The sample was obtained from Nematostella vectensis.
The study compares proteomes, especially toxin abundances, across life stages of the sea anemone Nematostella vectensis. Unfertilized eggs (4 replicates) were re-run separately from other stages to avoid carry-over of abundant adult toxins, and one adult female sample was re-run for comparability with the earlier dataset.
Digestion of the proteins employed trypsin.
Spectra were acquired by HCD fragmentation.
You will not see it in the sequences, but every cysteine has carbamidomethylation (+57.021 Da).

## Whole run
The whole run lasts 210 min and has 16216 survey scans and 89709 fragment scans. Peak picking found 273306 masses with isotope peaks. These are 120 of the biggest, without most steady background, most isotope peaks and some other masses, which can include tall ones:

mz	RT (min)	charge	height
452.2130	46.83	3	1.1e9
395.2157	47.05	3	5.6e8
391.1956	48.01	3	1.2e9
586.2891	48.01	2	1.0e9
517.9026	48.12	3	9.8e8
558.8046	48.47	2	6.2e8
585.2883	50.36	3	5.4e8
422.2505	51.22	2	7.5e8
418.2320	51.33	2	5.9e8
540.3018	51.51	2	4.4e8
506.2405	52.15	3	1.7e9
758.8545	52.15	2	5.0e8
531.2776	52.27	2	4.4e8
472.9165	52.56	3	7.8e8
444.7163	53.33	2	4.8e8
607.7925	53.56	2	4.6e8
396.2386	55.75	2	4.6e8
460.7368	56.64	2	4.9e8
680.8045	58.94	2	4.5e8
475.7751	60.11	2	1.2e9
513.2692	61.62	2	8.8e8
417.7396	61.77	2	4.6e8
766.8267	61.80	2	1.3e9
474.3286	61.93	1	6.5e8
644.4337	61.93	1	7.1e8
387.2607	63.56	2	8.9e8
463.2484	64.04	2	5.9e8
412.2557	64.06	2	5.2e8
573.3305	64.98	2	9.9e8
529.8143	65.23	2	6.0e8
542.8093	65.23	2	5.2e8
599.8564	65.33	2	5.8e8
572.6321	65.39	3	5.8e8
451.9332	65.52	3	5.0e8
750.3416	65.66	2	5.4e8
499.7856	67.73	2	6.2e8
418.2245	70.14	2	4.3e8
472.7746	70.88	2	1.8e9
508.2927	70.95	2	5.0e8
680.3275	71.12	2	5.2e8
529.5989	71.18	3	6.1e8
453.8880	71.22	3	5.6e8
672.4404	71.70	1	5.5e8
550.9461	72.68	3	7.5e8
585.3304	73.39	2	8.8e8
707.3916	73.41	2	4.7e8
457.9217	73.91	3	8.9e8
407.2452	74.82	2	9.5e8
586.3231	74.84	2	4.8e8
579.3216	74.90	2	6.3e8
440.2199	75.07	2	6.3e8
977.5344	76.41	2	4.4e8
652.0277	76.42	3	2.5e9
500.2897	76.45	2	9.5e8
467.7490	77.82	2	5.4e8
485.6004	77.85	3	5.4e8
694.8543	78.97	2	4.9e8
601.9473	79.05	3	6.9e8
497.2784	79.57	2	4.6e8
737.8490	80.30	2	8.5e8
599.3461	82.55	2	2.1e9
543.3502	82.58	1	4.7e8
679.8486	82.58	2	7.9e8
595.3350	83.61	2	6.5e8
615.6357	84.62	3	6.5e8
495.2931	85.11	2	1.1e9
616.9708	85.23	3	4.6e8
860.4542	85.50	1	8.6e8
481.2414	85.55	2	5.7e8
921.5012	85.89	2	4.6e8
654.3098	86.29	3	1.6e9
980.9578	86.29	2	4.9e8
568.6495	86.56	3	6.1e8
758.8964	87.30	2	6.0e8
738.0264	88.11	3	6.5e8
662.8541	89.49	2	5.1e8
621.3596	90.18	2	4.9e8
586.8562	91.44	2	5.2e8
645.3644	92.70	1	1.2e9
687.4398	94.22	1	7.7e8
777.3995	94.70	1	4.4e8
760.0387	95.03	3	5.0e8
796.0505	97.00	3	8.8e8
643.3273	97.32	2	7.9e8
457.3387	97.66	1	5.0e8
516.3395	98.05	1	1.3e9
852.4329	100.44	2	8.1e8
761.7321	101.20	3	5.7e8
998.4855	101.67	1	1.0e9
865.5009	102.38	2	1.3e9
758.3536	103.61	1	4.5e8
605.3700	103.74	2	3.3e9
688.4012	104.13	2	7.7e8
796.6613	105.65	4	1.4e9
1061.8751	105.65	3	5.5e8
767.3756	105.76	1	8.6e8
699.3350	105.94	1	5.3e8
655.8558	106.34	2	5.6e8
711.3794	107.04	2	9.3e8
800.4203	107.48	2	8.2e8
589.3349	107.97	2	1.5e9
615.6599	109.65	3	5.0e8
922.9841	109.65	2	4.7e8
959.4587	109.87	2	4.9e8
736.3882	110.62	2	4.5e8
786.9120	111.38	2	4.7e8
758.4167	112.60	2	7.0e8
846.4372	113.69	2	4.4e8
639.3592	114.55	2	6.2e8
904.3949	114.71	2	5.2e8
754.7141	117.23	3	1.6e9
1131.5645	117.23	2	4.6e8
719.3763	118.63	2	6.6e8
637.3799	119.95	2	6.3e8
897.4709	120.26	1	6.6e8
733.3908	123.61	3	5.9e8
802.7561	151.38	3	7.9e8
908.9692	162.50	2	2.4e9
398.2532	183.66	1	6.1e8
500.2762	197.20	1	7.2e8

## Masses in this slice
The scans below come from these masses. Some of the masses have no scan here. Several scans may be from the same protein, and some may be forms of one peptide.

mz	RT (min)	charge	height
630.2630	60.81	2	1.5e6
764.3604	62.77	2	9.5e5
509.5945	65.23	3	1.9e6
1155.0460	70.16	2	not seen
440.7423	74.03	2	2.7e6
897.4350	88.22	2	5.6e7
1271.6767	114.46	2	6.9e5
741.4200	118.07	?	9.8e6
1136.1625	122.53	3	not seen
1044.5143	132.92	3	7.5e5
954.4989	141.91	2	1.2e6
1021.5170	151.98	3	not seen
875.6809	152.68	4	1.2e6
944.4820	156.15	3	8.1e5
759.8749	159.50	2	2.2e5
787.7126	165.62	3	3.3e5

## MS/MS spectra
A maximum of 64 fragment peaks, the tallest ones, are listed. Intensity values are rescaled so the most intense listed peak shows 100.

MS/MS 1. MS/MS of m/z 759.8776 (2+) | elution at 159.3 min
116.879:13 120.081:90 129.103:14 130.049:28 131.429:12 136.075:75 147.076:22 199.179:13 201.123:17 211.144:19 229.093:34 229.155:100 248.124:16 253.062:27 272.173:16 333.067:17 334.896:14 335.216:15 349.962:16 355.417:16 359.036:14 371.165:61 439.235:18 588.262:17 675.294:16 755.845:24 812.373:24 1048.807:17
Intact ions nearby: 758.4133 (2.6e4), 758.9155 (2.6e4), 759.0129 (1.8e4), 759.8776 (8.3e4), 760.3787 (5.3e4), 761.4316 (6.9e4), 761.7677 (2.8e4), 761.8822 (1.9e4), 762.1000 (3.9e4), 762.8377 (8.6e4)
Sequences that fit: unassigned

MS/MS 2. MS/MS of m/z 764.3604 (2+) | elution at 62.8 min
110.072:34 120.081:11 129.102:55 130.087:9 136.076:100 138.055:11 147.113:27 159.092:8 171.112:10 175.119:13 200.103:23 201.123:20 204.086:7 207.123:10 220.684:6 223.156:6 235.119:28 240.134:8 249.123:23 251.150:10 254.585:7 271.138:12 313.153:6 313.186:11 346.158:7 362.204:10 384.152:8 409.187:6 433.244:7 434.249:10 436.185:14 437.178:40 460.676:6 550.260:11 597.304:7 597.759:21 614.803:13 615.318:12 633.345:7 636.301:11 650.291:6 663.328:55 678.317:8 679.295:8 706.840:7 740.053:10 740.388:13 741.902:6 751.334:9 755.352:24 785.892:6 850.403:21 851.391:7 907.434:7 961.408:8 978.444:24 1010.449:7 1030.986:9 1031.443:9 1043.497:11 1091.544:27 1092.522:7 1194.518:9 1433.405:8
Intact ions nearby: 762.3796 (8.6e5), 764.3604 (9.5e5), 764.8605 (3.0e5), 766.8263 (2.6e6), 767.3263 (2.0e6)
Sequences that fit:
* DSPHLQVDSLCEK | 0.99
Source protein: HTH La-type RNA-binding domain-containing protein (NEMVEDRAFT_v1g99498, A7S025)
Peak labels: 110.07 immonium H; 129.10 y1-18; 130.09 y1-17; 147.11 y1; 436.19 y3; 437.18 b4; 550.26 b5; 614.80 y10^2+; 636.30 y5; 663.33 y11^2+; 678.32 b6; 706.84 y12^2+; 751.33 y6; 755.35 prec-18^2+; 850.40 y7; 978.44 y8; 1091.54 y9; 1092.52 b10

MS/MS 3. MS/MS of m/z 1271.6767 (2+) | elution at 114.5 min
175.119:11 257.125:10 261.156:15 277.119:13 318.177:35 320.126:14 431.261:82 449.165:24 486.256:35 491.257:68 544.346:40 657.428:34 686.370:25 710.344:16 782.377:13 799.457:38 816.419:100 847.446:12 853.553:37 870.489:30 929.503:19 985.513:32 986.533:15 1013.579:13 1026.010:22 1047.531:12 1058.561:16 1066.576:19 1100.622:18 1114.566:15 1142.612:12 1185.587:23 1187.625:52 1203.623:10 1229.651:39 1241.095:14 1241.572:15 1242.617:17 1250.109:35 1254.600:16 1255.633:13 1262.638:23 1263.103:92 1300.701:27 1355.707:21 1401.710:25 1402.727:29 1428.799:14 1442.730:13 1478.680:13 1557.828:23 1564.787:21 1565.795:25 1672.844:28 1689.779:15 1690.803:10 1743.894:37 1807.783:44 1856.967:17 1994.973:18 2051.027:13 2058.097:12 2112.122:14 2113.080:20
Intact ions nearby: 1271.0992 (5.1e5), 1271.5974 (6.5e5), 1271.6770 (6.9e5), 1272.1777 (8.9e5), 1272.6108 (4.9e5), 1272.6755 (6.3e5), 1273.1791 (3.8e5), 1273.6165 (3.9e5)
Sequences that fit:
* KELDSLLADEQLSSCPVLILGNK | 0.99
Source protein: small monomeric GTPase (NEMVEDRAFT_v1g234402, A7RS05)
Peak labels: 261.16 y2; 318.18 y3; 431.26 y4; 486.26 b4; 544.35 y5; 657.43 y6; 686.37 b6; 799.46 b7; 853.55 y8; 870.49 b8; 985.51 b9; 1013.58 y9; 1047.53 b19-18^2+; 1100.62 y10; 1114.57 b10; 1187.63 y11; 1242.62 b11; 1355.71 b12; 1428.80 y13; 1442.73 b13; 1557.83 y14; 1672.84 y15; 1689.78 b15; 1743.89 y16; 1856.97 y17; 2112.12 b19

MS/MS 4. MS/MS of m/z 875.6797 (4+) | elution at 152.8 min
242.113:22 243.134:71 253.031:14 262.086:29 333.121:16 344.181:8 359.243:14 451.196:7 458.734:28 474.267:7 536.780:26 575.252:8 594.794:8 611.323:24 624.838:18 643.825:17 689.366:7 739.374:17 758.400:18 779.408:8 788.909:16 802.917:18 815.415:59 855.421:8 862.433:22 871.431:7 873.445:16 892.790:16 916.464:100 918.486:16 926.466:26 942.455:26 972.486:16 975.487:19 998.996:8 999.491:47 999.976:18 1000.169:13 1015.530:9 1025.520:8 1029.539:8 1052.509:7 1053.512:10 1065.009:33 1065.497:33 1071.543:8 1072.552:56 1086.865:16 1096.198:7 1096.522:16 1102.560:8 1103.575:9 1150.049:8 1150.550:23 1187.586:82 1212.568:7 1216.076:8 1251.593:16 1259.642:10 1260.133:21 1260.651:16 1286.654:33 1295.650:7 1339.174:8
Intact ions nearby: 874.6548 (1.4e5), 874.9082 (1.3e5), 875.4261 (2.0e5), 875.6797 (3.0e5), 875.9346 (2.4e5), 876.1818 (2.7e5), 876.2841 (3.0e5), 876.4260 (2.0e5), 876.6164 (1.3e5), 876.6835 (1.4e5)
Sequences that fit:
* LETCAFTSAWQFIKEEASLVDGVTGFHDAIR via the M+1 peak | 0.50
* LETCAFTSAWQ(+0.98)FIKEEASLVDGVTGFHDAIR | 0.40
The 1 Da shift has two readings: isotope or deamidation.
Source protein: Eukaryotic translation initiation factor 3 subunit K (v1g170558, A7SGZ5)
Peak labels (best match): 243.13 b2; 262.09 internal TC; 333.12 internal TCA; 344.18 b3; 359.24 y3; 458.73 y8^2+; 474.27 y4; 536.78 y10^2+; 575.25 b5; 611.32 y5; 643.83 y12^2+; 758.40 y6; 779.41 y15^2+; 815.42 y7; 892.79 y24^3+; 916.46 y8; 926.47 y25^3+; 972.49 y18^2+; 975.49 y26^3+; 1015.53 y9; 1052.51 y28^3+; 1072.55 y10; 1102.56 y20^2+; 1187.59 y11; 1259.64 y22^2+; 1260.13 y22^2+ isotope; 1286.65 y12

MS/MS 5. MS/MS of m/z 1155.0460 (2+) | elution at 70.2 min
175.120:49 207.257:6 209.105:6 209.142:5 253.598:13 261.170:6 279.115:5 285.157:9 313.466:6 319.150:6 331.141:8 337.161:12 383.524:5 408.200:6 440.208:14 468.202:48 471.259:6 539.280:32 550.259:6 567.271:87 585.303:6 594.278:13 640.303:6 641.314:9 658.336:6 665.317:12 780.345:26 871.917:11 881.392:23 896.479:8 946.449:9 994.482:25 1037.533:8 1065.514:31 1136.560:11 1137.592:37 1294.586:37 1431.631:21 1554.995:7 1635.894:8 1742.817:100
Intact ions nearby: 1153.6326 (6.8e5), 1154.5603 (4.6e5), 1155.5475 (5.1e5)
Sequences that fit:
* MAQHVPTLHPTSEELSMGGMR | 0.90
Source protein: small monomeric GTPase (NEMVEDRAFT_v1g234402, A7RS05)
Peak labels: 175.12 y1; 331.14 b3; 337.16 internal AQH; 440.21 a4; 468.20 b4; 567.27 b5; 871.92 y16^2+; 1294.59 y12; 1431.63 y13; 1742.82 y16

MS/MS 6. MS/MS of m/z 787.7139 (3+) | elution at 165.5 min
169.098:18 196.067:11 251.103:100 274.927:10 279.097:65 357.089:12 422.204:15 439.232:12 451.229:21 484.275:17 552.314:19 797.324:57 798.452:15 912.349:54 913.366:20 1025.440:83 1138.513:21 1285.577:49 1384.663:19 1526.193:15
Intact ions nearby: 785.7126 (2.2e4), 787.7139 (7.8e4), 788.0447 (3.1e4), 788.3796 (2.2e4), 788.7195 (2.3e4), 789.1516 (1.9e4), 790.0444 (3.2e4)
Sequences that fit:
* DYFPAVNGIVFIIDCADFER | 0.90
Source protein: small monomeric GTPase (NEMVEDRAFT_v1g234402, A7RS05)
Peak labels: 169.10 internal PA; 251.10 a2; 279.10 b2; 439.23 internal PAVNG; 451.23 y3; 552.31 internal PAVNGI; 797.32 y6; 912.35 y7; 1025.44 y8; 1138.51 y9; 1285.58 y10; 1384.66 y11

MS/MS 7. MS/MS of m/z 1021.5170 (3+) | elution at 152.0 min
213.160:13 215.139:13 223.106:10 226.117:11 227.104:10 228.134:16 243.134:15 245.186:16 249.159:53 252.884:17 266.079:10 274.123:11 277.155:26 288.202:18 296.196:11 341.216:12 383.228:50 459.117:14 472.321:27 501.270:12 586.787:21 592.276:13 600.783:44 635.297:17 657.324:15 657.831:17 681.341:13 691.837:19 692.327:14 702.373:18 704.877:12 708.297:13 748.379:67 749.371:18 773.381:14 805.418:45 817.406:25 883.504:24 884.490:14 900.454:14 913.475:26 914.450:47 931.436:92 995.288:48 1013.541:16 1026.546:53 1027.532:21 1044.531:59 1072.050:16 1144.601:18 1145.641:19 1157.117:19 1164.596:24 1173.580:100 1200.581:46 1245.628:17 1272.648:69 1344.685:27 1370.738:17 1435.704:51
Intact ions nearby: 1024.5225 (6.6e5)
Sequences that fit:
* LGTSDQAIHNYLLSLYVELNDDDALLR via the M+1 peak | 0.90
Source protein: Vacuolar protein sorting-associated protein 18 homolog (NEMVEDRAFT_v1g85536, A7RKZ9)
Peak labels: 215.14 internal EL-28; 228.13 internal LN; 243.13 internal EL; 249.16 internal YL-28; 277.16 internal YL; 288.20 y2; 472.32 y4; 592.28 b11-17^2+; 600.78 b11^2+; 657.32 b12^2+; 657.83 b12^2+ isotope; 702.37 y6; 704.88 b13-18^2+; 748.38 b14-18^2+; 805.42 b15-17^2+; 817.41 y7; 931.44 y8; 1044.53 y9; 1173.58 y10; 1200.58 b11; 1272.65 y11; 1435.70 y12

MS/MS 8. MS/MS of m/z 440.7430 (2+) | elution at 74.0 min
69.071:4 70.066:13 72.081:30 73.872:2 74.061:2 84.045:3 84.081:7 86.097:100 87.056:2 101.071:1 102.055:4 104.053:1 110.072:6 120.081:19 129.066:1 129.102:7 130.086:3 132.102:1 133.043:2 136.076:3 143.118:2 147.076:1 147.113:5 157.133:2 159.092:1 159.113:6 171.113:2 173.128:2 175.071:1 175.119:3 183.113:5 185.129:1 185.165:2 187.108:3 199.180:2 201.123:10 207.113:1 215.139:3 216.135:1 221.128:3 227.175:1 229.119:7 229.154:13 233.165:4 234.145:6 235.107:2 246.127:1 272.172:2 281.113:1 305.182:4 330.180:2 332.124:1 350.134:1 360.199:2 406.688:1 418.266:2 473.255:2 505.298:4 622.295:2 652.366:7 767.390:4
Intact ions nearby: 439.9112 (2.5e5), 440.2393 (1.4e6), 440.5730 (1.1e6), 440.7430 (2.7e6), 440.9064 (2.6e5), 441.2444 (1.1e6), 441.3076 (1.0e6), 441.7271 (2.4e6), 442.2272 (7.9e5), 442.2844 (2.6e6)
Sequences that fit:
* IDFSLASK | 0.99
Source protein: Uncharacterized protein (NEMVEDRAFT_v1g179187, A7RL17)
Peak labels: 84.08 immonium K-17; 86.10 immonium L/I; 120.08 immonium F; 129.10 y1-18; 130.09 y1-17; 147.11 y1; 157.13 internal LA-28; 185.13 internal LA; 201.12 a2; 207.11 internal FS-28; 216.14 y2-18; 229.12 b2; 234.15 y2; 235.11 internal FS; 305.18 y3; 332.12 internal DFS-18; 350.13 internal DFS; 418.27 y4; 505.30 y5; 652.37 y6; 767.39 y7

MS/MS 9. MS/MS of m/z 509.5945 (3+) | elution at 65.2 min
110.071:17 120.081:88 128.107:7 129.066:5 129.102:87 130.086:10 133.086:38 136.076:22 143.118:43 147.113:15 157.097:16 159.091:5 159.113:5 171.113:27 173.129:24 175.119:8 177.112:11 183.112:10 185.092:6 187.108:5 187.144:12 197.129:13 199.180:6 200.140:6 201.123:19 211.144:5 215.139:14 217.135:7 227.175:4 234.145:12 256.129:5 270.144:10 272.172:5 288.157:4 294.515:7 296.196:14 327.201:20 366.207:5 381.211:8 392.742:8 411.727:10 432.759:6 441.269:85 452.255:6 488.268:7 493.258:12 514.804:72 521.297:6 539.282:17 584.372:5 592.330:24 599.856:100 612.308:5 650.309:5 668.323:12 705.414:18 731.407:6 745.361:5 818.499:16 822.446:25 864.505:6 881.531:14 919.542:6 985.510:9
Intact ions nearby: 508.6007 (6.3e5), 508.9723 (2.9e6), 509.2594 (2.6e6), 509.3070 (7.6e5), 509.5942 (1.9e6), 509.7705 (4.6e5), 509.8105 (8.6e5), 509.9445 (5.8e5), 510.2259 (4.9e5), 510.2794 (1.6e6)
Sequences that fit:
* FKNPSGNLESAFSK via the M+1 peak | 0.98
Source protein: Uncharacterized protein (NEMVEDRAFT_v1g179187, A7RL17)
Peak labels: 120.08 immonium F; 129.10 y1-18; 130.09 y1-17; 147.11 y1; 234.15 y2; 270.14 y5^2+; 381.21 y3; 539.28 y5; 650.31 y6-18; 668.32 y6; 745.36 b7

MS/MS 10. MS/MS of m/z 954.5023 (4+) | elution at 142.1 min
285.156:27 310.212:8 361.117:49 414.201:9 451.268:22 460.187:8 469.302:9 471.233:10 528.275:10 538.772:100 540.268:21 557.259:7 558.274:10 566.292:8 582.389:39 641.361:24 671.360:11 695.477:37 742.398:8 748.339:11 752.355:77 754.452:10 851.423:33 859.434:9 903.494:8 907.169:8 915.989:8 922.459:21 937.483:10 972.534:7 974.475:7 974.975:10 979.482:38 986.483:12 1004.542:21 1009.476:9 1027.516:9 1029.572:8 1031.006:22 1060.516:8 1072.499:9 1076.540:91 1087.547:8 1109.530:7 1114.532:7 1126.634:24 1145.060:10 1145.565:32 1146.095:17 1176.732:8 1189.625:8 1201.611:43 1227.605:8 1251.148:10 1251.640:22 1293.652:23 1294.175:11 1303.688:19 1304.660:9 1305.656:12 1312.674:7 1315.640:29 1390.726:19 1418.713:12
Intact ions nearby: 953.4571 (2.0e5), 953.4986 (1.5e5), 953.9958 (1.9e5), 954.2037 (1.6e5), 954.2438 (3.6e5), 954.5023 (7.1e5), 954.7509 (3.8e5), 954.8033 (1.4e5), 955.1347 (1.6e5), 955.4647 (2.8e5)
Sequences that fit:
* ELDSLLADEQLSSCPVLILGNKIDIPGAVGEDYIR via the M+2 peak | 0.60
* ELDSLLADEQLSSCPVLILGN(+0.98)KIDIPGAVGEDYIR via the M+1 peak | 0.25
The 1 Da shift has two readings: isotope or deamidation.
Source protein: small monomeric GTPase (NEMVEDRAFT_v1g234402, A7RS05)
Peak labels (best match): 285.16 internal LGN; 310.21 internal PVL; 451.27 y3; 538.77 y10^2+; 540.27 b5-18; 558.27 b5; 566.29 y4; 671.36 b6; 742.40 b7; 752.36 y6; 851.42 y7; 922.46 y8; 979.48 y9; 1076.54 y10; 1114.53 b10; 1126.63 y21^2+; 1189.63 y11; 1227.61 b11; 1303.69 b24-18^2+; 1304.66 y12; 1305.66 y12 isotope; 1312.67 b24^2+

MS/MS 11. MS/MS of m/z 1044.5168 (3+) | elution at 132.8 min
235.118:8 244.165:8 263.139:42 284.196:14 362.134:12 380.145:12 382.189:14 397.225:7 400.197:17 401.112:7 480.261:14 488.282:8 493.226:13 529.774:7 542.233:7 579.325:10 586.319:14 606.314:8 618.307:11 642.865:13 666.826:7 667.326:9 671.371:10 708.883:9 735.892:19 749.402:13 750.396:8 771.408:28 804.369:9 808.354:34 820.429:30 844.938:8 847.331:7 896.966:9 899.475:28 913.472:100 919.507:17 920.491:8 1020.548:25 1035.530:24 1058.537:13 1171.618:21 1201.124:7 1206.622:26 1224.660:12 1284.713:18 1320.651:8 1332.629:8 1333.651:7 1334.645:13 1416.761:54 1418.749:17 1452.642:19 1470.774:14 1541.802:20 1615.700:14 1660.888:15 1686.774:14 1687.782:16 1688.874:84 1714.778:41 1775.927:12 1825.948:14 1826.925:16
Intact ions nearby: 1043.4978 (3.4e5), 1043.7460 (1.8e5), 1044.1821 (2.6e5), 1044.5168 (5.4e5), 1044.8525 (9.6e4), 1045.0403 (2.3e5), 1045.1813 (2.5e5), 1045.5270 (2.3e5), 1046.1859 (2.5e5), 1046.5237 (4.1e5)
Sequences that fit:
* DTYLLSQMDRDNYVPIWTVANFNQVK via the M+1 peak | 0.99
Source protein: HTH La-type RNA-binding domain-containing protein (NEMVEDRAFT_v1g99498, A7S025)
Peak labels: 362.13 b3-18; 380.15 b3; 397.23 internal PIW; 488.28 y4; 493.23 b4; 606.31 b5; 708.88 y12^2+; 749.40 y6; 804.37 b7-17; 808.35 b13^2+; 820.43 y7; 896.97 y15^2+; 919.51 y8; 1020.55 y9; 1206.62 y10; 1416.76 y12; 1452.64 b12; 1615.70 b13; 1660.89 y14-18; 1686.77 a14; 1687.78 a14 isotope; 1714.78 b14; 1775.93 y15-17

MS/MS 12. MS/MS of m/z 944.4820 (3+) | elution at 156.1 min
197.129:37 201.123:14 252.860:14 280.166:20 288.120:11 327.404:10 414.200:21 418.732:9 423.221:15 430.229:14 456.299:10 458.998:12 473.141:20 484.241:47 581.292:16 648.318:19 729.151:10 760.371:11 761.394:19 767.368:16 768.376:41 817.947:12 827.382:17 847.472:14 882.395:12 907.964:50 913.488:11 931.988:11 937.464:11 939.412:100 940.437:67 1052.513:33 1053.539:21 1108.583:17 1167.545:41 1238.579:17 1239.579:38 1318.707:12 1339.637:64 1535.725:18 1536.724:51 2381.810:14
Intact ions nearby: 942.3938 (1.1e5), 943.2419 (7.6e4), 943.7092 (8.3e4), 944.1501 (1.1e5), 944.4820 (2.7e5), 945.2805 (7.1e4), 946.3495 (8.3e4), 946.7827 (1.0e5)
Sequences that fit: unidentified

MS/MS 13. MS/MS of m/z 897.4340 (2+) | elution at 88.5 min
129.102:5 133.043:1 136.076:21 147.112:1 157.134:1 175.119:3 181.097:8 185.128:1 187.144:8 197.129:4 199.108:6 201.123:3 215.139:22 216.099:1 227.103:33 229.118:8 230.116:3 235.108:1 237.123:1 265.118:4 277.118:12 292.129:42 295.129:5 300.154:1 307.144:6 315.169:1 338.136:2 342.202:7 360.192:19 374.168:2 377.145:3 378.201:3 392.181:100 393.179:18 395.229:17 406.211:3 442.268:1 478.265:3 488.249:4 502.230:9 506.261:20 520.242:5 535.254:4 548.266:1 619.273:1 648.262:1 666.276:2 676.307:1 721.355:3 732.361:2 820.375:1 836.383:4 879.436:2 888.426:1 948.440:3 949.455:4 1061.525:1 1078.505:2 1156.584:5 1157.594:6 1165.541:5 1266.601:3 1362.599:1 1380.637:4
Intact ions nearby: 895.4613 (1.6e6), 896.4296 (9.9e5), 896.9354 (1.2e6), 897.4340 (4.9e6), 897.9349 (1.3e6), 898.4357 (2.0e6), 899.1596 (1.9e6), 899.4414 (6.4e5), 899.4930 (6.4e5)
Sequences that fit:
* IDLANTSEIDSVEVCK via the M+1 peak | 0.99
Source protein: Vacuolar protein sorting-associated protein 18 homolog (NEMVEDRAFT_v1g85536, A7RKZ9)
Peak labels: 129.10 y1-18; 133.04 immonium C(cam); 147.11 y1; 201.12 a2; 229.12 b2; 307.14 y2; 342.20 b3; 395.23 b4-18; 406.21 y3; 535.25 y4; 721.36 y6; 836.38 y7; 888.43 prec-17^2+; 949.46 y8; 1078.51 y9; 1165.54 y10; 1266.60 y11; 1362.60 y12-18; 1380.64 y12

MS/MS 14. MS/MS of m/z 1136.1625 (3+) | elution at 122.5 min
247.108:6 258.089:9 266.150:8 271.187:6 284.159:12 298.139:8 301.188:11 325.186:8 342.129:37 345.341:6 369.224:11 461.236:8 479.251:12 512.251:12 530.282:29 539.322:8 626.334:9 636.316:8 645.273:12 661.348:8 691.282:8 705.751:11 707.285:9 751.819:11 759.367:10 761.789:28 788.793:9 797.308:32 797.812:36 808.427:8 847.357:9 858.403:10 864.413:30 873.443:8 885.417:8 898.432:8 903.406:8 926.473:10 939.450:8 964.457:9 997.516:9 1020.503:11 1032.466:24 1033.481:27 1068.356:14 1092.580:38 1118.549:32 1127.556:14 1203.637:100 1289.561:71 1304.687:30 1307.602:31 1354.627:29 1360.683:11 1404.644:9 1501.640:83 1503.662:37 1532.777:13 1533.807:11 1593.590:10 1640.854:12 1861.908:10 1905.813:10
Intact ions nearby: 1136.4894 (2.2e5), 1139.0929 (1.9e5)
Sequences that fit:
* DRDDNECYPEDLAVLVPDPCPETTYYMK via the M+1 peak | 0.60
Source protein: PKD domain-containing protein (NEMVEDRAFT_v1g245806, A7SK47), if the peptide is right
Peak labels: 342.13 internal PED; 645.27 y10^2+; 761.79 b12^2+; 788.79 b13-17^2+; 797.31 b13^2+; 797.81 b13^2+ isotope; 898.43 y15-17^2+; 1032.47 y8; 1068.36 b8; 1289.56 y10; 1501.64 y12; 1593.59 b13

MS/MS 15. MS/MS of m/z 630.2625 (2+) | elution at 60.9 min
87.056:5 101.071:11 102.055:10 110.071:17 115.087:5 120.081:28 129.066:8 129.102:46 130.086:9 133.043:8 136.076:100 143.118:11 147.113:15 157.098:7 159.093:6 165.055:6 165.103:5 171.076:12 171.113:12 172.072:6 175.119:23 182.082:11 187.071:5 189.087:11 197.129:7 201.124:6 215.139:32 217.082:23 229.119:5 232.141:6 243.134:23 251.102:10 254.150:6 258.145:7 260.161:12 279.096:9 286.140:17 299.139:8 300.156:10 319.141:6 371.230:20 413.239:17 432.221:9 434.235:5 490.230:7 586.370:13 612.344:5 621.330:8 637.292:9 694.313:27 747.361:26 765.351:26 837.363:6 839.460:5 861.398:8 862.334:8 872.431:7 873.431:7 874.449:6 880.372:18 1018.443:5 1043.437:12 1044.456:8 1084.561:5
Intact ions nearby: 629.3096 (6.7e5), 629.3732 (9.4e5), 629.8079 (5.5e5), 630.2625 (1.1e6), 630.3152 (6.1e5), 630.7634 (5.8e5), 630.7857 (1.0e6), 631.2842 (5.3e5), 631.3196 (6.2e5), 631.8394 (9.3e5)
Sequences that fit:
* TDYDAGFEEGR | 0.99
Source protein: Nuclear cap-binding protein subunit 2 (NEMVEDRAFT_v1g167764, A7S8K1)
Peak labels: 102.06 immonium E; 120.08 immonium F; 136.08 immonium Y; 175.12 y1; 189.09 a2; 217.08 b2; 232.14 y2; 490.23 y4; 637.29 y5; 694.31 y6; 765.35 y7; 880.37 y8; 1043.44 y9

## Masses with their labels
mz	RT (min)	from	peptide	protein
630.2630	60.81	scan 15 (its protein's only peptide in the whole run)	TDYDAGFEEGR	Nuclear cap-binding protein subunit 2 (A7S8K1) (rests on one peptide)
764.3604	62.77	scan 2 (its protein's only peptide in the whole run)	DSPHLQVDSLCEK	HTH La-type RNA-binding domain-containing protein (A7S025) (rests on one peptide)
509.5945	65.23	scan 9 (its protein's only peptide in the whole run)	FKNPSGNLESAFSK via the M+1 peak	Uncharacterized protein (A7RL17) (rests on one peptide)
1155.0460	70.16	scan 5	MAQHVPTLHPTSEELSMGGMR	small monomeric GTPase (A7RS05)
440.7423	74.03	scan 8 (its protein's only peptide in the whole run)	IDFSLASK	Uncharacterized protein (A7RL17) (rests on one peptide)
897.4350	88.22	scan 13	IDLANTSEIDSVEVCK via the M+1 peak	Vacuolar protein sorting-associated protein 18 homolog (A7RKZ9)
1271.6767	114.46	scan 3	KELDSLLADEQLSSCPVLILGNK	small monomeric GTPase (A7RS05)
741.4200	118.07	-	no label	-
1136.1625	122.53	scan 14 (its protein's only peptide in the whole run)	DRDDNECYPEDLAVLVPDPCPETTYYMK via the M+1 peak (uncertain)	PKD domain-containing protein (A7SK47), if the peptide is right (rests on one peptide)
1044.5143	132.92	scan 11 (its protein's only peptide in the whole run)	DTYLLSQMDRDNYVPIWTVANFNQVK via the M+1 peak	HTH La-type RNA-binding domain-containing protein (A7S025) (rests on one peptide)
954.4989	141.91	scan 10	ELDSLLADEQLSSCPVLILGNKIDIPGAVGEDYIR via the M+2 peak (uncertain)	small monomeric GTPase (A7RS05)
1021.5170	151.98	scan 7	LGTSDQAIHNYLLSLYVELNDDDALLR via the M+1 peak	Vacuolar protein sorting-associated protein 18 homolog (A7RKZ9)
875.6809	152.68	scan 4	LETCAFTSAWQFIKEEASLVDGVTGFHDAIR via the M+1 peak (uncertain)	v1g170558
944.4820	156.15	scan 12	no label	-
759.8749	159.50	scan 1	no label	-
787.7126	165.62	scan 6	DYFPAVNGIVFIIDCADFER	small monomeric GTPase (A7RS05)

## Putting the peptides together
- Scans 2 and 11: 2 peptides of HTH La-type RNA-binding domain-containing protein (NEMVEDRAFT_v1g99498, A7S025). These scans cover residues 31-56 and 71-83 of its 152 residues.
- Scans 3, 5, 6 and 10: 4 peptides of small monomeric GTPase (NEMVEDRAFT_v1g234402, A7RS05). These scans cover residues 45-65, 83-102 and 108-143 of its 192 residues.
- Scans 7 and 13: 2 peptides of Vacuolar protein sorting-associated protein 18 homolog (NEMVEDRAFT_v1g85536, A7RKZ9). These scans cover residues 54-69 and 628-654 of its 940 residues.
- Scans 8 and 9: 2 peptides of Uncharacterized protein (NEMVEDRAFT_v1g179187, A7RL17). These scans cover residues 96-103 and 203-216 of its 347 residues.